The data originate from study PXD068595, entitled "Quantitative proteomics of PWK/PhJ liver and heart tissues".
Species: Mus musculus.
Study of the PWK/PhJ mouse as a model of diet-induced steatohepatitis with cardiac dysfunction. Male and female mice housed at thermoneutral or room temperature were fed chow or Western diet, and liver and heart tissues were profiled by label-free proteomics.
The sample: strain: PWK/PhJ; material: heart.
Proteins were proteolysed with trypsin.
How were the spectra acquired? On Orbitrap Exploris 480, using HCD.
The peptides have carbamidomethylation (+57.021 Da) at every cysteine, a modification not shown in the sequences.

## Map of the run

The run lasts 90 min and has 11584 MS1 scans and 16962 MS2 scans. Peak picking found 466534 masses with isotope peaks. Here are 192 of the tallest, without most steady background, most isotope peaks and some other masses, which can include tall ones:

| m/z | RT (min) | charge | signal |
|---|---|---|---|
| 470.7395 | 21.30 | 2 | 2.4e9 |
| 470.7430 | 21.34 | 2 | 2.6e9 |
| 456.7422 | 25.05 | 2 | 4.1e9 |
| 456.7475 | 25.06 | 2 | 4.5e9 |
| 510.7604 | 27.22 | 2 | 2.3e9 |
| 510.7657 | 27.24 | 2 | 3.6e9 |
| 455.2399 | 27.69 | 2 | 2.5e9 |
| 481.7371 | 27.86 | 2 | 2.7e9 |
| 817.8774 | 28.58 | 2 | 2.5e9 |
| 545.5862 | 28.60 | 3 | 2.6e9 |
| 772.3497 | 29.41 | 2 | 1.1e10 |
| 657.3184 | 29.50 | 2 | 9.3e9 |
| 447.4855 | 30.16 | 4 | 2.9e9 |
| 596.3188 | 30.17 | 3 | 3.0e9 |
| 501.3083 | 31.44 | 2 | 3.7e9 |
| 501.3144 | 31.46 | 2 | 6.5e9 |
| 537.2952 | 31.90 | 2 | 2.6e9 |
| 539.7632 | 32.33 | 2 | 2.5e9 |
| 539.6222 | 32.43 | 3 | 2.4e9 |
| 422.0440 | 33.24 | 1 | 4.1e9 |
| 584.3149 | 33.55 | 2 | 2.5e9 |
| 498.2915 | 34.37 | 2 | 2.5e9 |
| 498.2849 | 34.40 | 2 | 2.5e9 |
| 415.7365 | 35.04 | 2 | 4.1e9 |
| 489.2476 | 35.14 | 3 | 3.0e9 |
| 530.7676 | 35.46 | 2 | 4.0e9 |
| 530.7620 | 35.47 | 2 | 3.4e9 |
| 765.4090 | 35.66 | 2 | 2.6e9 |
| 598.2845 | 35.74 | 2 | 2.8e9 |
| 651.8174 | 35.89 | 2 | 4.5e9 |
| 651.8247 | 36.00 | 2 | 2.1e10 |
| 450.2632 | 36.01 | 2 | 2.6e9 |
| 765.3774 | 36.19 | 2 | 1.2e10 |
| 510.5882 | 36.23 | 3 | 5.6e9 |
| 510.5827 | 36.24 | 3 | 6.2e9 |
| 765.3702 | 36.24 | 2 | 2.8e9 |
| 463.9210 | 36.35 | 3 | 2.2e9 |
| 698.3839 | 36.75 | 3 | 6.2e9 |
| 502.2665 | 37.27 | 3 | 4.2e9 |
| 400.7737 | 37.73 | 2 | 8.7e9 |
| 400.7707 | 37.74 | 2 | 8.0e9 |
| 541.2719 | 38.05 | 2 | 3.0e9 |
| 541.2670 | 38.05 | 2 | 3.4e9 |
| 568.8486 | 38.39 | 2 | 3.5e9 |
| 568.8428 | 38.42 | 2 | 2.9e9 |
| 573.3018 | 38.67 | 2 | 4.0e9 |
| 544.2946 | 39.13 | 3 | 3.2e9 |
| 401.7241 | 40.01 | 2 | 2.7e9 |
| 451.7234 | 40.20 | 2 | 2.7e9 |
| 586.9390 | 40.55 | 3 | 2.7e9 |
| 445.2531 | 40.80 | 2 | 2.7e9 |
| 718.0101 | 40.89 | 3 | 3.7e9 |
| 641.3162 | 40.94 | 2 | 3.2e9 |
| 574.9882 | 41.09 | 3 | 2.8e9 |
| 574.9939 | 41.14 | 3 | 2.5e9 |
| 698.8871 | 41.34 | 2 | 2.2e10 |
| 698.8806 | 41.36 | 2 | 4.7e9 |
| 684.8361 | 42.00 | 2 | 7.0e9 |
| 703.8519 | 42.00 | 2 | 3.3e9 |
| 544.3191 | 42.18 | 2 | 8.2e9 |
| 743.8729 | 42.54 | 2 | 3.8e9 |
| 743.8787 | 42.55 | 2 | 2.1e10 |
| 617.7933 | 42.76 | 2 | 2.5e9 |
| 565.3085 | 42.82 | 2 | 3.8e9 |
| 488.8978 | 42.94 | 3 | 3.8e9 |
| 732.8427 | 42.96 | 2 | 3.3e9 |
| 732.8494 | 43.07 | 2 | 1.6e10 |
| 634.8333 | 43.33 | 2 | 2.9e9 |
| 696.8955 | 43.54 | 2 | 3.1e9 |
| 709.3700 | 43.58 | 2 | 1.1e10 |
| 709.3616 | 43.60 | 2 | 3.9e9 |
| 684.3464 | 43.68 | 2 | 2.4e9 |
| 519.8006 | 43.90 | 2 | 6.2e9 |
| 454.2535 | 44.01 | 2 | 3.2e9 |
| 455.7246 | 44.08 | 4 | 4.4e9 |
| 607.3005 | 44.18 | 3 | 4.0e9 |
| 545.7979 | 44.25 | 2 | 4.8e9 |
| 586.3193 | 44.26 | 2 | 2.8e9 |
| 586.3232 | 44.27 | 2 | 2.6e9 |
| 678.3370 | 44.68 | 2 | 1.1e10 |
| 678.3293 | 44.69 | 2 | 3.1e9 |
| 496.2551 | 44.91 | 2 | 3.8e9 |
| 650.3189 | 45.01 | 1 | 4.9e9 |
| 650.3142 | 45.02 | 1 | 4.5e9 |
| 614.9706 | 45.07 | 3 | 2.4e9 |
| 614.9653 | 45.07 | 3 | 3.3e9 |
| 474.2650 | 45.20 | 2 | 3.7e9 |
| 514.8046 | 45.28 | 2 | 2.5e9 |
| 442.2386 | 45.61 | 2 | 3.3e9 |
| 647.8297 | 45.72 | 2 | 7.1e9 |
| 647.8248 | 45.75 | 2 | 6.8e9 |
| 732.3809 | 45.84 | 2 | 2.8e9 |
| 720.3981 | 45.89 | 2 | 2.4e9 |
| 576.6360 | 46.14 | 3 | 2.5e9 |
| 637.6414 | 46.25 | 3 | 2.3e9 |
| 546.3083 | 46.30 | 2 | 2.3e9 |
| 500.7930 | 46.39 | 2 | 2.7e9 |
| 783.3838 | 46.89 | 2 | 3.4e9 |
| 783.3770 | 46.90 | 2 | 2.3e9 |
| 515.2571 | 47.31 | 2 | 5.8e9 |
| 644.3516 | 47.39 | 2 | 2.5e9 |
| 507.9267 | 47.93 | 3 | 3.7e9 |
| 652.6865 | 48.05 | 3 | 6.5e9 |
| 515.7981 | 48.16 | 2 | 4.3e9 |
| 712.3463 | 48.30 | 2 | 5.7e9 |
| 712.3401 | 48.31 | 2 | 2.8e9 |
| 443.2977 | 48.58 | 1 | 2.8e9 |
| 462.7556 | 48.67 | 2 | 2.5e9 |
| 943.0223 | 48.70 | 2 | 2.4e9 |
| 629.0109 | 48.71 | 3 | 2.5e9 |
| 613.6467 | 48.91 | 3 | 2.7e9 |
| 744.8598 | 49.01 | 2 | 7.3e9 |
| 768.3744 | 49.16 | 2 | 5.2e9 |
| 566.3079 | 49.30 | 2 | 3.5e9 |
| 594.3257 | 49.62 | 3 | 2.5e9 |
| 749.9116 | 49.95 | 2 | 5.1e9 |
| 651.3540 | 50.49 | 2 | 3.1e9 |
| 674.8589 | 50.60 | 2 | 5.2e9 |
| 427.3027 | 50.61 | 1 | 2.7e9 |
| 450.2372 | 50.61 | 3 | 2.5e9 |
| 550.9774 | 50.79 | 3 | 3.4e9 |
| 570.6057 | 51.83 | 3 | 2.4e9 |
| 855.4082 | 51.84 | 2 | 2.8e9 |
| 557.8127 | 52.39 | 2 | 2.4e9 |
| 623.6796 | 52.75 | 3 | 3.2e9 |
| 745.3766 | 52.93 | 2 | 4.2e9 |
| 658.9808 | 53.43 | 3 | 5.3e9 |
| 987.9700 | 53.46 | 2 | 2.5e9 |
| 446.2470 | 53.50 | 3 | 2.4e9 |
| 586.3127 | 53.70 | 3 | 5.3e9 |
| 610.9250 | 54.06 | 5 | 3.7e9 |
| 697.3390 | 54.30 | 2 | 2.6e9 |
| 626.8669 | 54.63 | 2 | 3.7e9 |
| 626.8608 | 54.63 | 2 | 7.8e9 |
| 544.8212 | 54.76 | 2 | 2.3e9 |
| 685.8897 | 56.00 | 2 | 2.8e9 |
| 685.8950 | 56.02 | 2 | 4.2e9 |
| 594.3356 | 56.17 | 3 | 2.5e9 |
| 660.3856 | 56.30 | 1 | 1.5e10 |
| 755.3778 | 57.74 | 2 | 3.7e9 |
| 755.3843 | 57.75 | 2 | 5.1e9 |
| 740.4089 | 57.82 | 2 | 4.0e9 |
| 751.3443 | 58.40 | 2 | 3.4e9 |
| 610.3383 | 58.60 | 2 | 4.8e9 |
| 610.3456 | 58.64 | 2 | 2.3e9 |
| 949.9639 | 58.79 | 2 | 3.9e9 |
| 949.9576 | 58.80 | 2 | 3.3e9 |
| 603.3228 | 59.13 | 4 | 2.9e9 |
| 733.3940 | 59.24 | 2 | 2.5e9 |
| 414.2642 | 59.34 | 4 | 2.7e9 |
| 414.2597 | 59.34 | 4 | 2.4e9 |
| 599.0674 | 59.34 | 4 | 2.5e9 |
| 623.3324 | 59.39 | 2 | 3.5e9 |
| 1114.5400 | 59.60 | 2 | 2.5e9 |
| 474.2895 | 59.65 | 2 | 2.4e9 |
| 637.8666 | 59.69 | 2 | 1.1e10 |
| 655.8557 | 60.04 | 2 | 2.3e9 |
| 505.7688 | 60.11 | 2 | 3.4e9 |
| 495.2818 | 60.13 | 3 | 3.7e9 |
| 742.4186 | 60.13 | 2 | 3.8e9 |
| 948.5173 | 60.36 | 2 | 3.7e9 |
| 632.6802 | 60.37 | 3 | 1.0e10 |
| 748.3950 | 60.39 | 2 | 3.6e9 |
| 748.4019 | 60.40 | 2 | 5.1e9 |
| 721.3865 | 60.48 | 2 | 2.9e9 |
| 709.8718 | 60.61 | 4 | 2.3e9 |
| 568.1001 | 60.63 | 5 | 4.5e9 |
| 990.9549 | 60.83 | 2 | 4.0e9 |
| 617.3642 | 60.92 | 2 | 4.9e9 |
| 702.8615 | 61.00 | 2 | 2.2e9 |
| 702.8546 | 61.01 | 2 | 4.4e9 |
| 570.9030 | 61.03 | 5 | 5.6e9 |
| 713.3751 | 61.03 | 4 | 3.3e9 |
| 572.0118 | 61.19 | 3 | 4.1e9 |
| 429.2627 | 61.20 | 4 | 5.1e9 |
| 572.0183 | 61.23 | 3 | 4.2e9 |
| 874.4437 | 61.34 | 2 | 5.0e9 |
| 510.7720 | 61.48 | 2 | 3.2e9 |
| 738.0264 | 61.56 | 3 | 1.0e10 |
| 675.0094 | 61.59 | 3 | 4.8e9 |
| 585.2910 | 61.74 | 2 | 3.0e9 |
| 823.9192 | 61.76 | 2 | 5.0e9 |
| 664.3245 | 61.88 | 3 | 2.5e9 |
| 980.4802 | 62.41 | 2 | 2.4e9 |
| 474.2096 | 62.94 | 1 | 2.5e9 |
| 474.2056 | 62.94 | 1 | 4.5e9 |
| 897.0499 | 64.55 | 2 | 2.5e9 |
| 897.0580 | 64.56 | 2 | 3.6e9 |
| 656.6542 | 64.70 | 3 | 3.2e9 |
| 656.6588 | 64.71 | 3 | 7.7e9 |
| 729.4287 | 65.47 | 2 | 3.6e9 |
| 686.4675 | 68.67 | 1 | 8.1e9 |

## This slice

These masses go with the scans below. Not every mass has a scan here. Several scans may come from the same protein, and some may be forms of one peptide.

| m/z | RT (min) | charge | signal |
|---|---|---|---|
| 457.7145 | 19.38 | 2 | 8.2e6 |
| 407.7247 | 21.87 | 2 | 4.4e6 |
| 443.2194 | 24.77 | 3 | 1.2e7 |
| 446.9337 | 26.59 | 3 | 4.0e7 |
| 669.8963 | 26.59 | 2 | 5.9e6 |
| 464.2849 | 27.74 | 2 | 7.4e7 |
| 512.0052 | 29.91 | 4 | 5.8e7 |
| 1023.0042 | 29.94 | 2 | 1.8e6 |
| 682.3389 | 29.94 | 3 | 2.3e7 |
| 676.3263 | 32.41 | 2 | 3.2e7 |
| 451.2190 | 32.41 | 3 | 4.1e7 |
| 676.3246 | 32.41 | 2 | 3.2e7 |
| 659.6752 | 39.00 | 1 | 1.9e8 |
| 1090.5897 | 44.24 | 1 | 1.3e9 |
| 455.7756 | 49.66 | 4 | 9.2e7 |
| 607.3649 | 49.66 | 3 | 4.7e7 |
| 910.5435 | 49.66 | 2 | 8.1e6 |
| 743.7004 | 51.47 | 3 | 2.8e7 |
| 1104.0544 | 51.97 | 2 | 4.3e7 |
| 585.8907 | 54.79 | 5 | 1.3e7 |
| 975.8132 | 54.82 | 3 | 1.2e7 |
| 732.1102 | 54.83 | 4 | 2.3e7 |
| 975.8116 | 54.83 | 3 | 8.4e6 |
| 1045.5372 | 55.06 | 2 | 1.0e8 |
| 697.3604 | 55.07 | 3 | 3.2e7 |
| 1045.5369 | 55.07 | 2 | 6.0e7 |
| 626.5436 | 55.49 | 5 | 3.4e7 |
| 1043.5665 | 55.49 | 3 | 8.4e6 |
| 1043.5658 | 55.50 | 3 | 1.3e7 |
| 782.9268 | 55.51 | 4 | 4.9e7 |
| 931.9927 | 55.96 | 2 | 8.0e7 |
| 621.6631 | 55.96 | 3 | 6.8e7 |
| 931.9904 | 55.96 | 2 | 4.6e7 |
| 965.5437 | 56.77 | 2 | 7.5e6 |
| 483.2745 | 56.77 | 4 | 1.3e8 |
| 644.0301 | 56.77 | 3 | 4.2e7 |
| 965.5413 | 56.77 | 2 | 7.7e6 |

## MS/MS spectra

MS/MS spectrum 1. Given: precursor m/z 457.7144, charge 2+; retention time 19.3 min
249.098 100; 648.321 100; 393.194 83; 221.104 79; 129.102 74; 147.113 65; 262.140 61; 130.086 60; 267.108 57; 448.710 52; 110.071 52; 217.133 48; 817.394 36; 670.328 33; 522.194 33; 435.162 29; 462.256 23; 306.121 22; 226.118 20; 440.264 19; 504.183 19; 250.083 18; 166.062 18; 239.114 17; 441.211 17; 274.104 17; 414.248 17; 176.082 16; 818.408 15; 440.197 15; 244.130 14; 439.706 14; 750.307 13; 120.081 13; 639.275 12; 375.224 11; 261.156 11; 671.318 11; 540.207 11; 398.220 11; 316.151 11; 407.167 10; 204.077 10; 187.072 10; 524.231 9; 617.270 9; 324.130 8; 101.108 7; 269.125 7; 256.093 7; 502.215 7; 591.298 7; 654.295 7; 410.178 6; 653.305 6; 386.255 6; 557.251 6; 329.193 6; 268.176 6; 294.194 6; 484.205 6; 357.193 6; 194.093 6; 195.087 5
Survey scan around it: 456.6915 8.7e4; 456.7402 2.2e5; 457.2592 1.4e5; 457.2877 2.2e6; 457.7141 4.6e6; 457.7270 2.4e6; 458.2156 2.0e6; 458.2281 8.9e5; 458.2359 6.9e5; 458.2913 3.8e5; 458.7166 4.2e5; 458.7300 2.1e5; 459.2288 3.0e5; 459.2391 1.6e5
Ion assignments: 147.11 [y1] | 262.14 [y2] | 375.22 [y3] | 462.26 [y4] | 591.30 [y5] | 648.32 [y6] | 393.19 [y7^2] | 267.11 [b2] | 324.13 [b3] | 540.21 [b5] | 129.10 [y1-H2O] | 130.09 [y1-NH3] | 244.13 [y2-H2O] | 316.15 [y6-NH3^2] | 249.10 [b2-H2O] | 306.12 [b3-H2O] | 435.16 [b4-H2O] | 522.19 [b5-H2O] | 750.31 [b7-H2O] | 239.11 [a2] | 448.71 [precursor-H2O^2] | 187.07 [internal GE] | 195.09 [internal HG] | 256.09 [internal GES-H2O] | 274.10 [internal GES] | 101.11 [imm(K)] | 110.07 [imm(H)]
Putative IDs:
* EHGESLDK (0.99)

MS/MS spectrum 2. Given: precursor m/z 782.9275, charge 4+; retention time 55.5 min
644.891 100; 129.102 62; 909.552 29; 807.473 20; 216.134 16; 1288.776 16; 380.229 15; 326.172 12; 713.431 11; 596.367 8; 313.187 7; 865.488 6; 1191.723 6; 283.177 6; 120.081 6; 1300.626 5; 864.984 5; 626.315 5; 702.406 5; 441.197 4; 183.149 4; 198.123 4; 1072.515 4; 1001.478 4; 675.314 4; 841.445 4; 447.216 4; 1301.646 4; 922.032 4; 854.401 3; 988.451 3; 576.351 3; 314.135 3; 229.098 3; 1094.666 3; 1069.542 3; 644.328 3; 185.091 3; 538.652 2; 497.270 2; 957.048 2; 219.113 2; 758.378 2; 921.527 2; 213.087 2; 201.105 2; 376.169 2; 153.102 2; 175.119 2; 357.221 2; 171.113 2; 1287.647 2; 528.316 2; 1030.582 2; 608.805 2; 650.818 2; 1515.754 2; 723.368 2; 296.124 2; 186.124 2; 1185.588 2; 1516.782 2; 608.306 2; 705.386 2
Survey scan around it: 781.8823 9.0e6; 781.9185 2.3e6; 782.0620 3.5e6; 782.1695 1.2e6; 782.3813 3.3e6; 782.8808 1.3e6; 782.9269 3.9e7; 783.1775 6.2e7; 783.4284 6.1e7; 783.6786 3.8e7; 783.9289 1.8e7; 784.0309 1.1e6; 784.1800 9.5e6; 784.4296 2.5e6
Ion assignments: 175.12 [y1] | 713.43 [y6] | 357.22 [y6^2] | 909.55 [y8] | 1094.67 [y10] | 1191.72 [y11] | 596.37 [y11^2] | 1288.78 [y12] | 644.89 [y12^2] | 702.41 [y13^2] | 807.47 [y15^2] | 538.65 [y15^3] | 864.98 [y16^2] | 921.53 [y17^2] | 957.05 [y18^2] | 1030.58 [y19^2] | 216.13 [b2] | 313.19 [b3] | 528.32 [b5] | 841.45 [b8] | 1069.54 [b10] | 608.81 [b11^2] | 1287.65 [b12] | 644.33 [b12^2] | 1515.75 [b14] | 758.38 [b14^2] | 186.12 [y3-H2O^2] | 198.12 [b2-H2O] | 185.09 [internal PS] | 213.09 [internal DP] | 219.11 [internal FA] | 283.18 [internal PGK] | 296.12 [internal PSE-H2O] | 314.14 [internal PSE] | 326.17 [internal LDP] | 376.17 [internal PMF] | 380.23 [internal PPGK] | 441.20 [internal DPID] | 497.27 [internal PSKPS] | 576.35 [internal PPGKPV] | 626.32 [internal PSKPSE] | 675.31 [internal PMFALD] | 120.08 [imm(F)] | 865.49 [y16^2+i] | 922.03 [y17^2+i]
Putative IDs:
* SKPSKPSEPMFALDPIDPPGKPVPLNITR (0.99)

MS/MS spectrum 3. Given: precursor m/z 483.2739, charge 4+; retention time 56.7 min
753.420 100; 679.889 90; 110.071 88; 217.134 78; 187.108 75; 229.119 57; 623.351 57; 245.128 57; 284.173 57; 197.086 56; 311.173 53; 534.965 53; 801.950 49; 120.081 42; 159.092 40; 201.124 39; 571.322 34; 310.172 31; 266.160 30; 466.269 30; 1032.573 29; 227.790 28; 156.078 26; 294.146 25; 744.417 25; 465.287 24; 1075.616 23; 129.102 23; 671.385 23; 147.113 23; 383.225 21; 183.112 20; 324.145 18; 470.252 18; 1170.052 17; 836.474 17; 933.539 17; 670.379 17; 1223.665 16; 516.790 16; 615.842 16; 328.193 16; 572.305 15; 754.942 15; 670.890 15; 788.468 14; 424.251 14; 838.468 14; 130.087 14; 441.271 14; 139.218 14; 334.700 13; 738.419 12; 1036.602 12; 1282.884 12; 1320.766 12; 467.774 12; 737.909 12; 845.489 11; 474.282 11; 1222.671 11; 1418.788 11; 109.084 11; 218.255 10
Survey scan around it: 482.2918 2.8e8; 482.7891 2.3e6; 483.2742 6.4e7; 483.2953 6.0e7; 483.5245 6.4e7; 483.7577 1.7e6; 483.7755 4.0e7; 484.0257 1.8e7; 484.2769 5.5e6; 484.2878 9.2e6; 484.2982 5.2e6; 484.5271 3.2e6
Ion assignments: 147.11 [y1] | 284.17 [y2] | 470.25 [y3] | 670.38 [y5] | 838.47 [y7] | 1032.57 [y9] | 516.79 [y9^2] | 623.35 [y11^2] | 679.89 [y12^2] | 753.42 [y13^2] | 801.95 [y14^2] | 534.97 [y14^3] | 229.12 [b2] | 328.19 [b3] | 572.31 [b5] | 129.10 [y1-H2O] | 130.09 [y1-NH3] | 266.16 [y2-H2O] | 670.89 [y12-H2O^2] | 744.42 [y13-H2O^2] | 310.17 [b3-H2O] | 671.39 [b13-H2O^2] | 201.12 [a2] | 217.13 [internal PF-CO] | 245.13 [internal PF] | 324.15 [internal WH] | 466.27 [internal PPAVT] | 474.28 [internal FIGR] | 110.07 [imm(H)] | 120.08 [imm(F)] | 159.09 [imm(W)]
Putative IDs:
* IDVPFIGRPPPAVTWHK (0.99)

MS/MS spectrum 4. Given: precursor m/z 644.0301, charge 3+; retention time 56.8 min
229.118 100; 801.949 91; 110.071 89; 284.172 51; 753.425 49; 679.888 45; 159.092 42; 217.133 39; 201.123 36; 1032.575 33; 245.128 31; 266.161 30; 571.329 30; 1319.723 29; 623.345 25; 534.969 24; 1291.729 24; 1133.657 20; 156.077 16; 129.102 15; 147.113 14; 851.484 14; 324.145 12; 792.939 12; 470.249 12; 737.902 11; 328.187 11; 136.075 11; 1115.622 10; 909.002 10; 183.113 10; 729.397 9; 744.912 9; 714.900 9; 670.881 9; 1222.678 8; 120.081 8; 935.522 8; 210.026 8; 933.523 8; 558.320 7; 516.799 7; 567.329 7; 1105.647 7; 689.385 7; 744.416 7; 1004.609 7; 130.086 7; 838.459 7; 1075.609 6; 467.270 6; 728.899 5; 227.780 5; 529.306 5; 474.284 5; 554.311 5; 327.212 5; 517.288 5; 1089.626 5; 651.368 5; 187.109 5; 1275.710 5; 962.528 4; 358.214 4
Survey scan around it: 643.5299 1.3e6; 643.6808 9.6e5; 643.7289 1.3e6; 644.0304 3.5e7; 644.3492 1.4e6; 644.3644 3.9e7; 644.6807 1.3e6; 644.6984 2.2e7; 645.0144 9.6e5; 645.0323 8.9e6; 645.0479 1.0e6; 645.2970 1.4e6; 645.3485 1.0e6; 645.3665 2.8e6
The same neutral mass as scan 3, at another charge and at about the same time. Shared peaks include that scan's y3, y7, y9, y11^2, y12^2, y13^2, y14^2 and y14^3.
Ion assignments: 147.11 [y1] | 284.17 [y2] | 470.25 [y3] | 838.46 [y7] | 1032.58 [y9] | 623.35 [y11^2] | 679.89 [y12^2] | 753.43 [y13^2] | 801.95 [y14^2] | 534.97 [y14^3] | 851.48 [y15^2] | 909.00 [y16^2] | 229.12 [b2] | 328.19 [b3] | 129.10 [y1-H2O] | 130.09 [y1-NH3] | 266.16 [y2-H2O] | 670.88 [y12-H2O^2] | 744.42 [y13-H2O^2] | 744.91 [y13-NH3^2] | 792.94 [y14-H2O^2] | 201.12 [a2] | 217.13 [internal PF-CO] | 245.13 [internal PF] | 324.15 [internal WH] | 327.21 [internal IGR] | 358.21 [internal PFI] | 474.28 [internal FIGR] | 110.07 [imm(H)] | 120.08 [imm(F)] | 159.09 [imm(W)]
Putative IDs:
* IDVPFIGRPPPAVTWHK (0.99)

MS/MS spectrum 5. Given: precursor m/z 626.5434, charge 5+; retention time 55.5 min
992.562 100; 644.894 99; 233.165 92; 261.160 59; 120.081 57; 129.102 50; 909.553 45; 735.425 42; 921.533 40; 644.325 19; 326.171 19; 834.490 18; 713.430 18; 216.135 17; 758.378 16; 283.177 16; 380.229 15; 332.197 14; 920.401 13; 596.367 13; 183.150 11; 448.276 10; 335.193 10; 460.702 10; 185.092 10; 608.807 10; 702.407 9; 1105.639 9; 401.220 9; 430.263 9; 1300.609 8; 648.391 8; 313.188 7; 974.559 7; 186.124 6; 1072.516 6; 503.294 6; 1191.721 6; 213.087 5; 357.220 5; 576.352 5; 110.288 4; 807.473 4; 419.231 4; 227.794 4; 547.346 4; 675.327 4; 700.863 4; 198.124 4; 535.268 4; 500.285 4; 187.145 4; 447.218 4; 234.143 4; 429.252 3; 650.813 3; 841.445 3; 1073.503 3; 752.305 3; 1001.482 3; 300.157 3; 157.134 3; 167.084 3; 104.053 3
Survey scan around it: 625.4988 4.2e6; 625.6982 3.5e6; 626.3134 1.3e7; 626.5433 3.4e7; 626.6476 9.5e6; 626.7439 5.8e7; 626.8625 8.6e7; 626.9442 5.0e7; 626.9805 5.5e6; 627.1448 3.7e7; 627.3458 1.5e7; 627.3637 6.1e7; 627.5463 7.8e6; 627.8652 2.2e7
Same neutral mass as scan 2, in a different charge state and at about the same time. The peaks in common include scan 2's y6^2, y8, y11, y11^2, y12^2, y13^2, y15^2 and y17^2.
Ion assignments: 503.29 [y4] | 713.43 [y6] | 357.22 [y6^2] | 909.55 [y8] | 1191.72 [y11] | 596.37 [y11^2] | 644.89 [y12^2] | 430.26 [y12^3] | 702.41 [y13^2] | 807.47 [y15^2] | 921.53 [y17^2] | 216.14 [b2] | 313.19 [b3] | 841.45 [b8] | 535.27 [b10^2] | 608.81 [b11^2] | 644.33 [b12^2] | 700.86 [b13^2] | 758.38 [b14^2] | 186.12 [y3-H2O^2] | 198.12 [b2-H2O] | 283.18 [internal PGK] | 300.16 [internal ALD] | 326.17 [internal LDP] | 380.23 [internal PPGK] | 576.35 [internal PPGKPV] | 104.05 [imm(M)] | 120.08 [imm(F)]
Putative IDs:
* SKPSKPSEPMFALDPIDPPGKPVPLNITR (0.99)
Probably co-isolated: FLASVSTVLTSK (2+, m/z 626.86): 234.14 [y2] | 261.16 [b2] | 332.20 [b3] | 335.19 [y3] | 419.23 [b4] | 448.28 [y4] | 547.35 [y5] | 648.39 [y6] | 735.43 [y7] | 834.49 [y8] | 992.56 [y10]

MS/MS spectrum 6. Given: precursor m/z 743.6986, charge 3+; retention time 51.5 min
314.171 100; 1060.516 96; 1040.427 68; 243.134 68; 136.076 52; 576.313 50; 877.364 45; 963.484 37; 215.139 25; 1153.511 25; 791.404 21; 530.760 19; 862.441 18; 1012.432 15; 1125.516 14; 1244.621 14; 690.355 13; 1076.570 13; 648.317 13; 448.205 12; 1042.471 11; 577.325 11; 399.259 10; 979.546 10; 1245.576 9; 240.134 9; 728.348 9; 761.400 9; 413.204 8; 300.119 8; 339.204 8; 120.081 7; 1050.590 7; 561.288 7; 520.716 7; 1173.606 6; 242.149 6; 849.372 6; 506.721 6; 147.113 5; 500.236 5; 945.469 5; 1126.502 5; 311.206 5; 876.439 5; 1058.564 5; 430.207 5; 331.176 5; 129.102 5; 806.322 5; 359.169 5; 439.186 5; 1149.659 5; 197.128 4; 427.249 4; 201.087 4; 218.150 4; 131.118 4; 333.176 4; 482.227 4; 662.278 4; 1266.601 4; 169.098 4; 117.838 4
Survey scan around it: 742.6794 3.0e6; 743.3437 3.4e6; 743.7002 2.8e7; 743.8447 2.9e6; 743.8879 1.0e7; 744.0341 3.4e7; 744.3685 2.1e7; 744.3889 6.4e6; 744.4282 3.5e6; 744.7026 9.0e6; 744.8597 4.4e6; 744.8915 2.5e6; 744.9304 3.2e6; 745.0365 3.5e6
Ion assignments: 147.11 [y1] | 218.15 [y2] | 240.13 [y5^2] | 576.31 [y6] | 690.36 [y7] | 791.40 [y8] | 862.44 [y9] | 963.48 [y10] | 1076.57 [y11] | 662.28 [b6] | 806.32 [b8] | 877.36 [b9] | 439.19 [b9^2] | 1040.43 [b10] | 520.72 [b10^2] | 1153.51 [b11] | 1266.60 [b12] | 129.10 [y1-H2O] | 945.47 [y10-H2O] | 1058.56 [y11-H2O] | 849.37 [a9] | 1012.43 [a10] | 1125.52 [a11] | 197.13 [internal LT-H2O] | 215.14 [internal LT] | 359.17 [internal PGGF] | 399.26 [internal ILTA] | 430.21 [internal PGGFA] | 120.08 [imm(F)] | 136.08 [imm(Y)]
Putative IDs:
* DSSRTDSGAYILTATNPGGFAK (0.99)
Probably co-isolated: IEALPSDISIDEGK (2+, m/z 743.89): 243.13 [b2] | 314.17 [b3] | 333.18 [y3] | 448.21 [y4] | 561.29 [y5] | 648.32 [y6] | 761.40 [y7] | 1060.52 [y10] | 1173.61 [y11]

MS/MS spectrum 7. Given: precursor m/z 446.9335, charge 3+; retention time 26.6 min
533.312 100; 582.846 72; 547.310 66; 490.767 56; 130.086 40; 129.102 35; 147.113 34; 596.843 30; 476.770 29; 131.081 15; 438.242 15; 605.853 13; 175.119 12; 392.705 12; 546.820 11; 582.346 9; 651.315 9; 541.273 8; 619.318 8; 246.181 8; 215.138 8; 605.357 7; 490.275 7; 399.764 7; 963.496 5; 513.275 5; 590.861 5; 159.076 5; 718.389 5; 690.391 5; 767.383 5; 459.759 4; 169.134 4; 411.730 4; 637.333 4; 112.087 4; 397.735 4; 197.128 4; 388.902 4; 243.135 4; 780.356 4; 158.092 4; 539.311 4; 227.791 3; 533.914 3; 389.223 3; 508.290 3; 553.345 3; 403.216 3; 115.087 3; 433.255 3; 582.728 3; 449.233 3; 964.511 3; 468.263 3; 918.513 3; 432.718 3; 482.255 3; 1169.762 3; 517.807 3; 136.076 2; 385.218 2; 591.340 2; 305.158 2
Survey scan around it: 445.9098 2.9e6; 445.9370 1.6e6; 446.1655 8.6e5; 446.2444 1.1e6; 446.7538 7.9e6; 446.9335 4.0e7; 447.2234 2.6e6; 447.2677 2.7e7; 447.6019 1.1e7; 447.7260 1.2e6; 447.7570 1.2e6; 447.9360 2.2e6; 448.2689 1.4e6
Ion assignments: 147.11 [y1] | 246.18 [y2] | 399.76 [y7^2] | 590.86 [y10^2] | 159.08 [b2] | 541.27 [b5] | 392.71 [b7^2] | 490.77 [b9^2] | 547.31 [b10^2] | 596.84 [b11^2] | 129.10 [y1-H2O] | 130.09 [y1-NH3] | 582.35 [y10-NH3^2] | 767.38 [b7-NH3] | 432.72 [b8-NH3^2] | 963.50 [b9-NH3] | 482.26 [b9-NH3^2] | 131.08 [a2] | 513.28 [a5] | 169.13 [internal PV-CO] | 197.13 [internal PV] | 112.09 [imm(R-NH3)]
Putative IDs:
* SAPRESRPVIVK (0.99)

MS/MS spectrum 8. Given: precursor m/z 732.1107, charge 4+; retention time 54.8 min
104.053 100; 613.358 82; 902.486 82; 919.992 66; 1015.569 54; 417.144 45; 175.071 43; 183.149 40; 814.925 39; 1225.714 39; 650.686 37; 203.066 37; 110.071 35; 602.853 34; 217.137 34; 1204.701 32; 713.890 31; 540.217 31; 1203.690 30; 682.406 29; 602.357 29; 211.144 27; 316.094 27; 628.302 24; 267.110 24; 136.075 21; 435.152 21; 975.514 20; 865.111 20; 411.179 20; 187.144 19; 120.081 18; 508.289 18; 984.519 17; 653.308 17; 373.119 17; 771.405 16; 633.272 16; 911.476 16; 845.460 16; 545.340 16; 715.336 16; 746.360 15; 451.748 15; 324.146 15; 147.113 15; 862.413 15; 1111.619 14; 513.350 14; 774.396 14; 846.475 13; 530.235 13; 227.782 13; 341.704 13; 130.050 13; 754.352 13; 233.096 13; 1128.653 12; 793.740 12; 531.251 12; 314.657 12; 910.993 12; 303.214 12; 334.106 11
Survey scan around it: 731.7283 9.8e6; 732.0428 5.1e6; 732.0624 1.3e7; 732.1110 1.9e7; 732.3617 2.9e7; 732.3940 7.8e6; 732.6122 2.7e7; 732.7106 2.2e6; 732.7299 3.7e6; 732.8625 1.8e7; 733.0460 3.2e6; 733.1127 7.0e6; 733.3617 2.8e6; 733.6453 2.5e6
Ion assignments: 147.11 [y1] | 303.21 [y2] | 545.34 [y4] | 682.41 [y5] | 341.70 [y5^2] | 845.46 [y6] | 902.49 [y7] | 451.75 [y7^2] | 1015.57 [y8] | 508.29 [y8^2] | 1128.65 [y9] | 1225.71 [y10] | 613.36 [y10^2] | 713.89 [y13^2] | 771.41 [y14^2] | 814.93 [y15^2] | 919.99 [y17^2] | 984.52 [y18^2] | 203.07 [b2] | 334.11 [b3] | 435.15 [b4] | 1111.62 [y9-NH3] | 910.99 [y17-H2O^2] | 911.48 [y17-NH3^2] | 975.51 [y18-H2O^2] | 316.09 [b3-H2O] | 417.14 [b4-H2O] | 530.24 [b5-H2O] | 175.07 [a2] | 183.15 [internal PL-CO] | 211.14 [internal PL] | 233.10 [internal MT] | 267.11 [internal HE] | 324.15 [internal WH] | 411.18 [internal SWH] | 540.22 [internal SWHE] | 104.05 [imm(M)] | 110.07 [imm(H)] | 136.08 [imm(Y)]
Putative IDs:
* DSMTISWHEPLSDGGSPILGYHIERK (0.99)

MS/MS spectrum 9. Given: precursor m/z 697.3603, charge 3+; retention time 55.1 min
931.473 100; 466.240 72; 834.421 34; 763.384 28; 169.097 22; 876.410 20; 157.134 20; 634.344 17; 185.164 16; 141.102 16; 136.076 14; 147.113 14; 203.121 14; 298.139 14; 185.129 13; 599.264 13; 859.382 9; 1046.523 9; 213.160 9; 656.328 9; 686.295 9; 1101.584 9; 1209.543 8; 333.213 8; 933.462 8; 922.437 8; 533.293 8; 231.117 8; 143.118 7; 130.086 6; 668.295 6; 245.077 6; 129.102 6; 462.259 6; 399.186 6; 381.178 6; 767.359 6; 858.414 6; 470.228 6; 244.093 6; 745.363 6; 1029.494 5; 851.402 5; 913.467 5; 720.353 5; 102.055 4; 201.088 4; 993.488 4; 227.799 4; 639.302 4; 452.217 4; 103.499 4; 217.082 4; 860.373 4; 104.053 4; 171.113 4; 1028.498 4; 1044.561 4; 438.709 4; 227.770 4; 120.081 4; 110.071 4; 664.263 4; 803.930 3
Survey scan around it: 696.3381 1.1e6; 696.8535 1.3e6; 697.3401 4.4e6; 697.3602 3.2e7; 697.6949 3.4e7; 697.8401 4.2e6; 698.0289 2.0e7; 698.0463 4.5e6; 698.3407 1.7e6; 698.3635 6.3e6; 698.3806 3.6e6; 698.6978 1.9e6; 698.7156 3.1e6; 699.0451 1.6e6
Ion assignments: 147.11 [y1] | 333.21 [y3] | 462.26 [y4] | 533.29 [y5] | 634.34 [y6] | 763.38 [y7] | 834.42 [y8] | 931.47 [y9] | 466.24 [y9^2] | 1044.56 [y10] | 1101.58 [y11] | 213.16 [b2] | 656.33 [b6] | 876.41 [b8] | 1046.52 [b10] | 129.10 [y1-H2O] | 130.09 [y1-NH3] | 913.47 [y9-H2O] | 639.30 [b6-NH3] | 859.38 [b8-NH3] | 1028.50 [b10-H2O] | 1029.49 [b10-NH3] | 185.16 [a2] | 141.10 [internal PA-CO] | 143.12 [internal GI-CO] | 157.13 [internal LA-CO] | 169.10 [internal PA] | 171.11 [internal GI] | 185.13 [internal LA] | 201.09 [internal AE] | 217.08 [internal ES] | 244.09 [internal EN] | 298.14 [internal PAE] | 399.19 [internal PAET] | 470.23 [internal PAETA] | 599.26 [internal PAETAE] | 102.06 [imm(E)] | 136.08 [imm(Y)]
Putative IDs:
* VLAENEYGIGLPAETAESVK (0.99)

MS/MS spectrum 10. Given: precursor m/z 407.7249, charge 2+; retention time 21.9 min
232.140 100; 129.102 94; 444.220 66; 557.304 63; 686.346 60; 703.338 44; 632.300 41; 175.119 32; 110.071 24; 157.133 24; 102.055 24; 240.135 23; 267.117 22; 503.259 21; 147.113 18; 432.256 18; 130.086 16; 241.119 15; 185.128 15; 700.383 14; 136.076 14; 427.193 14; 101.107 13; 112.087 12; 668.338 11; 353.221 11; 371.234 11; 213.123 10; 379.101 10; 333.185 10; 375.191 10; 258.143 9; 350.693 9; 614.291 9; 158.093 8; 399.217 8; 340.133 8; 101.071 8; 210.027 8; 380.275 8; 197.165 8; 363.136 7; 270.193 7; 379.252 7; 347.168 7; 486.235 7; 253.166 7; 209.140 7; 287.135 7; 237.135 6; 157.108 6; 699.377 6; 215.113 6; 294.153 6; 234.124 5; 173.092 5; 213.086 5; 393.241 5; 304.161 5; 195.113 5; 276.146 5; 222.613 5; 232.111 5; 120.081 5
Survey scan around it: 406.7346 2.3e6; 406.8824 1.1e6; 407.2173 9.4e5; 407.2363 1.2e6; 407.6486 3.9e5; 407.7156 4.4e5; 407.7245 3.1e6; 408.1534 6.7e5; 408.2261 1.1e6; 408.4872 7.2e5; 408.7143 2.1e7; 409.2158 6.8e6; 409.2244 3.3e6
Ion assignments: 175.12 [y1] | 232.14 [y2] | 347.17 [y3] | 444.22 [y4] | 222.61 [y4^2] | 557.30 [y5] | 686.35 [y6] | 258.14 [b2] | 157.11 [y1-H2O] | 158.09 [y1-NH3] | 215.11 [y2-NH3] | 427.19 [y4-NH3] | 668.34 [y6-H2O] | 240.14 [b2-H2O] | 241.12 [b2-NH3] | 353.22 [b3-H2O] | 101.11 [a1] | 213.09 [internal PD] | 102.06 [imm(E)] | 112.09 [imm(R-NH3)]
Putative IDs:
* KELPDGR (0.99)

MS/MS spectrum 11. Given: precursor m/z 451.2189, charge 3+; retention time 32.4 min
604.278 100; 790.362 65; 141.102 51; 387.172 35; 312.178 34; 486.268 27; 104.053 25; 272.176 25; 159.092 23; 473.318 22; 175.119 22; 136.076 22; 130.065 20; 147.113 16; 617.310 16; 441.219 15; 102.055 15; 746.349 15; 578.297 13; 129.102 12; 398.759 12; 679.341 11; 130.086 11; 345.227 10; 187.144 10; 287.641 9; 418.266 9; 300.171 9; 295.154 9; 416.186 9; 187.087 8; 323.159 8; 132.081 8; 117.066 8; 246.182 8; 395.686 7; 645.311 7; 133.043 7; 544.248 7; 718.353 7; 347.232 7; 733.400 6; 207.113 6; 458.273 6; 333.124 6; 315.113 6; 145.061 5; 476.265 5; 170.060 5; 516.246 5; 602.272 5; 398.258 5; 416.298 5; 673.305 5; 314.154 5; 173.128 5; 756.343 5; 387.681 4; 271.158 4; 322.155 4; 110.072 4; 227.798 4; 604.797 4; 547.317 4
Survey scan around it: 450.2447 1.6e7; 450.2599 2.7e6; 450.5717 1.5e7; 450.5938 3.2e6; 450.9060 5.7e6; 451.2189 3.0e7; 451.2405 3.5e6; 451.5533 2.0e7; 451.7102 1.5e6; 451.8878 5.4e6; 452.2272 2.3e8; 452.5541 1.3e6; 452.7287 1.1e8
Ion assignments: 147.11 [y1] | 246.18 [y2] | 347.23 [y3] | 418.27 [y4] | 578.30 [y5] | 679.34 [y6] | 145.06 [b2] | 416.19 [b4] | 602.27 [b5] | 673.31 [b6] | 387.68 [b7^2] | 129.10 [y1-H2O] | 130.09 [y1-NH3] | 756.34 [b7-H2O] | 117.07 [a2] | 645.31 [a6] | 133.04 [imm(C(cam))] | 159.09 [imm(W)]
Putative IDs:
* GSDRWATCATVK (0.99)
Probably co-isolated: LRSEMEMGLRK (3+, m/z 450.57): 416.30 [y3] | 473.32 [y4] | 486.27 [b4] | 617.31 [b5] | 733.40 [y6] | 746.35 [b6]

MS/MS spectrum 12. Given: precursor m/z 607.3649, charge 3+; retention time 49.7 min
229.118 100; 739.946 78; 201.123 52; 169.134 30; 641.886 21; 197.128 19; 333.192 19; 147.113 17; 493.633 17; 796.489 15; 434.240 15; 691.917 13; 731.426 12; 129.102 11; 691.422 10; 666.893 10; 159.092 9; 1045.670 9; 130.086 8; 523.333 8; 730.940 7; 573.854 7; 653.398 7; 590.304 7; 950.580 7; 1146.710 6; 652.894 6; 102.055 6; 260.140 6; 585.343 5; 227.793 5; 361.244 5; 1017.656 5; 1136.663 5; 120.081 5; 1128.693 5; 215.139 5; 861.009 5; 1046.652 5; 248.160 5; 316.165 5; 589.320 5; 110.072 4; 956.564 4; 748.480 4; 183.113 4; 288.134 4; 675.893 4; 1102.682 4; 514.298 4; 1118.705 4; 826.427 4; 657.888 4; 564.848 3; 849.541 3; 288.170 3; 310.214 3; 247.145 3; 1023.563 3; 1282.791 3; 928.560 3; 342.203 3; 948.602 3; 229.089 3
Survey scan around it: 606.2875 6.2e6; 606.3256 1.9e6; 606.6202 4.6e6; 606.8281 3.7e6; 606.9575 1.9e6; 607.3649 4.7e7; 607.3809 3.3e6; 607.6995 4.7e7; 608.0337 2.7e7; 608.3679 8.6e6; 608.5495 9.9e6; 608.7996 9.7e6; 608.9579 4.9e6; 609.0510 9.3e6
Ion assignments: 147.11 [y1] | 333.19 [y2] | 434.24 [y3] | 956.56 [y8] | 585.34 [y10^2] | 641.89 [y11^2] | 691.42 [y12^2] | 739.95 [y13^2] | 493.63 [y13^3] | 796.49 [y14^2] | 861.01 [y15^2] | 229.12 [b2] | 342.20 [b3] | 129.10 [y1-H2O] | 130.09 [y1-NH3] | 316.17 [y2-NH3] | 730.94 [y13-H2O^2] | 731.43 [y13-NH3^2] | 201.12 [a2] | 169.13 [internal PV-CO] | 197.13 [internal PV] | 260.14 [internal TW-CO] | 288.13 [internal TW] | 310.21 [internal IPV] | 523.33 [internal PVLGR] | 102.06 [imm(E)] | 159.09 [imm(W)] | 691.92 [y12^2+i]
Putative IDs:
* VEIPVLGRPKPTVTWK (0.99)

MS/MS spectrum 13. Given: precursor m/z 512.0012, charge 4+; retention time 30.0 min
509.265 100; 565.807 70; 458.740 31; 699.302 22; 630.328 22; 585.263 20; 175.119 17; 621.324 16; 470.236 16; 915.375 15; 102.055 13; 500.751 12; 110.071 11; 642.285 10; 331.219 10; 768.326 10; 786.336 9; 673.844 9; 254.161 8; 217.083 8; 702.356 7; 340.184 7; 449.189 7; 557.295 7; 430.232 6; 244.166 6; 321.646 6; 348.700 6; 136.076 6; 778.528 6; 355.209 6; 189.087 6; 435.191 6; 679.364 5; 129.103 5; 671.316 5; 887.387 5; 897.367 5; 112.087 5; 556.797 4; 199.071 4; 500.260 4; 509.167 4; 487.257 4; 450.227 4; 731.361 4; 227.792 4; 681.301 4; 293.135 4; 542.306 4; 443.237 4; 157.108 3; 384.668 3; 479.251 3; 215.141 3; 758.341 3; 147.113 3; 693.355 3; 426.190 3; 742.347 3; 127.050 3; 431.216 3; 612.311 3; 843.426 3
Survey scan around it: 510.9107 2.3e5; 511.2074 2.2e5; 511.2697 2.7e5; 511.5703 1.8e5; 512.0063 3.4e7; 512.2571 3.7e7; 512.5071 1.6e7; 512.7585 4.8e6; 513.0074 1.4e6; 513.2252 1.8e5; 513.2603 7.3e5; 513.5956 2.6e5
Ion assignments: 175.12 [y1] | 331.22 [y2] | 348.70 [y5^2] | 430.23 [y6^2] | 458.74 [y7^2] | 509.27 [y8^2] | 565.81 [y9^2] | 630.33 [y10^2] | 673.84 [y11^2] | 702.36 [y12^2] | 254.16 [b2] | 355.21 [b3] | 470.24 [b4] | 585.26 [b5] | 293.14 [b5^2] | 642.29 [b6] | 321.65 [b6^2] | 699.30 [b7] | 786.34 [b8] | 915.38 [b9] | 157.11 [y1-H2O] | 443.24 [y3-NH3] | 542.31 [y4-NH3] | 679.36 [y5-NH3] | 340.18 [y5-NH3^2] | 450.23 [y7-NH3^2] | 500.26 [y8-H2O^2] | 500.75 [y8-NH3^2] | 556.80 [y9-H2O^2] | 557.30 [y9-NH3^2] | 621.32 [y10-H2O^2] | 693.36 [y12-H2O^2] | 681.30 [b7-H2O] | 768.33 [b8-H2O] | 384.67 [b8-H2O^2] | 897.37 [b9-H2O] | 449.19 [b9-H2O^2] | 758.34 [a8] | 887.39 [a9] | 189.09 [internal TD-CO] | 199.07 [internal TD-H2O] | 215.14 [internal IT] | 217.08 [internal TD] | 431.22 [internal SEIT] | 102.06 [imm(E)] | 110.07 [imm(H)] | 112.09 [imm(R-NH3)] | 136.08 [imm(Y)]
Putative IDs:
* RPTDDGGSEITGYHVERR (0.99)

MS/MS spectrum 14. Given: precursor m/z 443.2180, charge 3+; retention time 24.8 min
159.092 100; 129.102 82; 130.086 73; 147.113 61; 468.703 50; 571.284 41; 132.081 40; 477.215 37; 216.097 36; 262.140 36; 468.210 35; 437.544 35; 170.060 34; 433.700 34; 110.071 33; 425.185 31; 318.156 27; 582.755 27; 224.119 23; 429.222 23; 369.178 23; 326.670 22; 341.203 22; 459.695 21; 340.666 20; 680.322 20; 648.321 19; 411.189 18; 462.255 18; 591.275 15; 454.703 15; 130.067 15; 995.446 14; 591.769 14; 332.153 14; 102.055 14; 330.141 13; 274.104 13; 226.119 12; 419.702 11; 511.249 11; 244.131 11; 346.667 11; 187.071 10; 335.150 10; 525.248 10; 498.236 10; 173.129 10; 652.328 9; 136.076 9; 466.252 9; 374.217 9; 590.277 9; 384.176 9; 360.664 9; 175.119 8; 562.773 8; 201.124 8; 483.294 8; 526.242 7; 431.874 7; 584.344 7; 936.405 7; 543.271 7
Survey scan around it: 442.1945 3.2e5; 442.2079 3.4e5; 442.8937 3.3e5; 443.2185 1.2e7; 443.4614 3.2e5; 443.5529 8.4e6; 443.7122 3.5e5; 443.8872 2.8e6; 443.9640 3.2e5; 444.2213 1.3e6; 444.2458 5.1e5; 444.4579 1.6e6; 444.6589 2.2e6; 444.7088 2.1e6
Compared with scan 1, this peptide measures about 413.22 Da heavier. The peaks in common include scan 1's y1, y2, y4 and y6. Moved by the same mass: that scan's b2 to 680.32 (b5 here).
Ion assignments: 147.11 [y1] | 262.14 [y2] | 462.26 [y4] | 648.32 [y6] | 571.28 [y10^2] | 543.27 [b4] | 680.32 [b5] | 340.67 [b5^2] | 369.18 [b6^2] | 433.70 [b7^2] | 477.22 [b8^2] | 591.28 [b10^2] | 129.10 [y1-H2O] | 130.09 [y1-NH3] | 244.13 [y2-H2O] | 562.77 [y10-NH3^2] | 526.24 [b4-NH3] | 332.15 [b5-NH3^2] | 360.66 [b6-NH3^2] | 425.19 [b7-NH3^2] | 936.41 [b8-NH3] | 468.21 [b8-H2O^2] | 468.70 [b8-NH3^2] | 582.76 [b10-NH3^2] | 652.33 [a5] | 437.54 [precursor-NH3^3] | 173.13 [internal SL-CO] | 187.07 [internal GE] | 201.12 [internal SL] | 274.10 [internal GES] | 102.06 [imm(E)] | 110.07 [imm(H)] | 159.09 [imm(W)]
Putative IDs:
* WAREHGESLDK (0.99)

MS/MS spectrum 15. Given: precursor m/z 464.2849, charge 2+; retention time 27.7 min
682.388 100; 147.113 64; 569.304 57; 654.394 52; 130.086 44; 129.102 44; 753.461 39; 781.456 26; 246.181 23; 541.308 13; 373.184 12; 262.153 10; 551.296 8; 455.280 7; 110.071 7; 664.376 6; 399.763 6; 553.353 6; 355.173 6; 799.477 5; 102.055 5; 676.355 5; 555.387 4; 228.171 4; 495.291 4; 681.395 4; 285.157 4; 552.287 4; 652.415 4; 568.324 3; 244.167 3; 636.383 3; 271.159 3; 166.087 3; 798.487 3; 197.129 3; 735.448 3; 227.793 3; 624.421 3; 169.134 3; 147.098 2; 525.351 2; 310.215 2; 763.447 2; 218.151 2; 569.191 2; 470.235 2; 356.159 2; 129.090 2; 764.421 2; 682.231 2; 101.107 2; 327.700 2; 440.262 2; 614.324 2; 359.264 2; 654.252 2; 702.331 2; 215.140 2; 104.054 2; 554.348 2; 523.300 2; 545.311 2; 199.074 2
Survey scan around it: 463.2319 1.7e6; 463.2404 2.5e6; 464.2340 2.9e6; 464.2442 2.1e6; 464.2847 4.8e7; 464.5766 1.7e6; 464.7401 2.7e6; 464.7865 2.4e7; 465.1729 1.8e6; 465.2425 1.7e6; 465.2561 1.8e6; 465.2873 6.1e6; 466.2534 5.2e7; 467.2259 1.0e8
Compared with scan 7, the neutral mass is about 411.22 Da lighter. Shared peaks include scan 7's y1, y2 and y7^2. Shifted by that mass, divided by the ion's charge: that scan's b9^2 to 285.16 (b5^2 here).
Ion assignments: 147.11 [y1] | 246.18 [y2] | 359.26 [y3] | 555.39 [y5] | 399.76 [y7^2] | 373.18 [b3] | 470.24 [b4] | 569.30 [b5] | 285.16 [b5^2] | 682.39 [b6] | 781.46 [b7] | 129.10 [y1-H2O] | 130.09 [y1-NH3] | 228.17 [y2-H2O] | 199.07 [b2-H2O] | 355.17 [b3-H2O] | 356.16 [b3-NH3] | 551.30 [b5-H2O] | 664.38 [b6-H2O] | 763.45 [b7-H2O] | 102.06 [a1] | 541.31 [a5] | 654.39 [a6] | 753.46 [a7] | 455.28 [precursor-H2O^2] | 169.13 [internal PV-CO] | 197.13 [internal PV] | 310.22 [internal PVI] | 440.26 [internal SRPV] | 101.11 [imm(K)]
Putative IDs:
* ESRPVIVK (0.99)

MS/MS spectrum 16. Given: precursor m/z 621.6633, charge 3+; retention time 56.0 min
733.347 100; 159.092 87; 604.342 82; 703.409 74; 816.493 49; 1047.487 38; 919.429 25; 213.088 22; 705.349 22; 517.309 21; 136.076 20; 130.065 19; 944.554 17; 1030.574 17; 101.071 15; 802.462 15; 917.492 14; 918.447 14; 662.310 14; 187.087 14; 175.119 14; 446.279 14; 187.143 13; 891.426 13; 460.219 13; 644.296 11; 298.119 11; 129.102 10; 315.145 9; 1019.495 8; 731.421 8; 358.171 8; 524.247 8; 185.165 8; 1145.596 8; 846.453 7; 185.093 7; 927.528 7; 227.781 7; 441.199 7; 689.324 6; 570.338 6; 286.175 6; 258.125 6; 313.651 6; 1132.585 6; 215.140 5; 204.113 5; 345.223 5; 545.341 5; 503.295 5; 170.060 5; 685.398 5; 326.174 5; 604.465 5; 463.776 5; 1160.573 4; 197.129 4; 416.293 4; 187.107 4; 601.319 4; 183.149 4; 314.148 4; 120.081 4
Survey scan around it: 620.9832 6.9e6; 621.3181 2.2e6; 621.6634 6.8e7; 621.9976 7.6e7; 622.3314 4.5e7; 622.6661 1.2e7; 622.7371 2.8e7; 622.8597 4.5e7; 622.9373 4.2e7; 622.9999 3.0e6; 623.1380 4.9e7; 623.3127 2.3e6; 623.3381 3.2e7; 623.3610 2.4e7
Ion assignments: 175.12 [y1] | 345.22 [y3] | 517.31 [y5] | 604.34 [y6] | 703.41 [y7] | 816.49 [y8] | 944.55 [y9] | 460.22 [b4] | 662.31 [b6] | 733.35 [b7] | 919.43 [b8] | 1047.49 [b9] | 524.25 [b9^2] | 1160.57 [b10] | 685.40 [y7-H2O] | 927.53 [y9-NH3] | 463.78 [y9-H2O^2] | 644.30 [b6-H2O] | 358.17 [b7-H2O^2] | 705.35 [a7] | 891.43 [a8] | 1019.50 [a9] | 187.11 [internal VS] | 258.13 [internal AW] | 315.15 [internal WQ] | 101.07 [imm(Q)] | 159.09 [imm(W)]
Putative IDs:
* RDTSTTAWQIVSATVAR (0.99)

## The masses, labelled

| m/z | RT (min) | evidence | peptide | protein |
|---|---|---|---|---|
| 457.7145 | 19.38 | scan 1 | EHGESLDK | Ttn |
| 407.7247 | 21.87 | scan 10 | KELPDGR | Ttn |
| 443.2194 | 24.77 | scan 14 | WAREHGESLDK | Ttn |
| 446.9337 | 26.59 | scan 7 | SAPRESRPVIVK | Ttn |
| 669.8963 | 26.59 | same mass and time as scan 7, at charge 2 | SAPRESRPVIVK | Ttn |
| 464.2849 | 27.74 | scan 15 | ESRPVIVK | Ttn |
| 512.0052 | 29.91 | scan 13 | RPTDDGGSEITGYHVERR | Ttn |
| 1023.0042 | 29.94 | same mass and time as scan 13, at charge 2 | RPTDDGGSEITGYHVERR | Ttn |
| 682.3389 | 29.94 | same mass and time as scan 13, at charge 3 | RPTDDGGSEITGYHVERR | Ttn |
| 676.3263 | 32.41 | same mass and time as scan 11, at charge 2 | GSDRWATCATVK | Ttn |
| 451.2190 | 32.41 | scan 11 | GSDRWATCATVK | Ttn |
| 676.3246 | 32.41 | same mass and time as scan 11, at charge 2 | GSDRWATCATVK | Ttn |
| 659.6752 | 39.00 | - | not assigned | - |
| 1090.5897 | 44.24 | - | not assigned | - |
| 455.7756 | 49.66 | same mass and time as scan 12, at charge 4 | VEIPVLGRPKPTVTWK | Ttn |
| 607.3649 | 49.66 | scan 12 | VEIPVLGRPKPTVTWK | Ttn |
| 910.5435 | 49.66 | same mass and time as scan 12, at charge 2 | VEIPVLGRPKPTVTWK | Ttn |
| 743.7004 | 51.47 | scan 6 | DSSRTDSGAYILTATNPGGFAK | Ttn |
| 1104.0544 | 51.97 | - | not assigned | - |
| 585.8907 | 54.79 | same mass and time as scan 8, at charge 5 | DSMTISWHEPLSDGGSPILGYHIERK | Ttn |
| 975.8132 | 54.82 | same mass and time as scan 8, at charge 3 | DSMTISWHEPLSDGGSPILGYHIERK | Ttn |
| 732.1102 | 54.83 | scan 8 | DSMTISWHEPLSDGGSPILGYHIERK | Ttn |
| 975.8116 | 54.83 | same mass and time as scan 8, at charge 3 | DSMTISWHEPLSDGGSPILGYHIERK | Ttn |
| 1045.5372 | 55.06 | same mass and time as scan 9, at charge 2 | VLAENEYGIGLPAETAESVK | Ttn |
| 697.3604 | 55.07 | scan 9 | VLAENEYGIGLPAETAESVK | Ttn |
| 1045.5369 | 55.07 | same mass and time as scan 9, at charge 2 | VLAENEYGIGLPAETAESVK | Ttn |
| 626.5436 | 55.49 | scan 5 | SKPSKPSEPMFALDPIDPPGKPVPLNITR | Ttn |
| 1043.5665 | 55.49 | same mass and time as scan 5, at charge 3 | SKPSKPSEPMFALDPIDPPGKPVPLNITR | Ttn |
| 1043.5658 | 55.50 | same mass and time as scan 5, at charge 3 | SKPSKPSEPMFALDPIDPPGKPVPLNITR | Ttn |
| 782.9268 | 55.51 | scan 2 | SKPSKPSEPMFALDPIDPPGKPVPLNITR | Ttn |
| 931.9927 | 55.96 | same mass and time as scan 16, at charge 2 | RDTSTTAWQIVSATVAR | Ttn |
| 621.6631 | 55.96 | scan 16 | RDTSTTAWQIVSATVAR | Ttn |
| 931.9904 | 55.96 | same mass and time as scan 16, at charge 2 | RDTSTTAWQIVSATVAR | Ttn |
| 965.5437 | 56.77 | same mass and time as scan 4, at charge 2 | IDVPFIGRPPPAVTWHK | Ttn |
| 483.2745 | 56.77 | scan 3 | IDVPFIGRPPPAVTWHK | Ttn |
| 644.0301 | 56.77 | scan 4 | IDVPFIGRPPPAVTWHK | Ttn |
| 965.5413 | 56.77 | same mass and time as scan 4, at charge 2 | IDVPFIGRPPPAVTWHK | Ttn |

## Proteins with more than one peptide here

- Scans 1, 2, 3, 4, 5, 6, 7, 8, 9, 10, 11, 12, 13, 14, 15 and 16: 14 peptides of Titin (Ttn, A2ASS6). These scans cover residues 22383-22400, 22835-22846, 22874-22889, 23062-23087, 23131-23159, 23312-23333, 23683-23693, 23814-23833, 23880-23891, 23956-23972, 24070-24086 and 24267-24273 of its 35213 residues.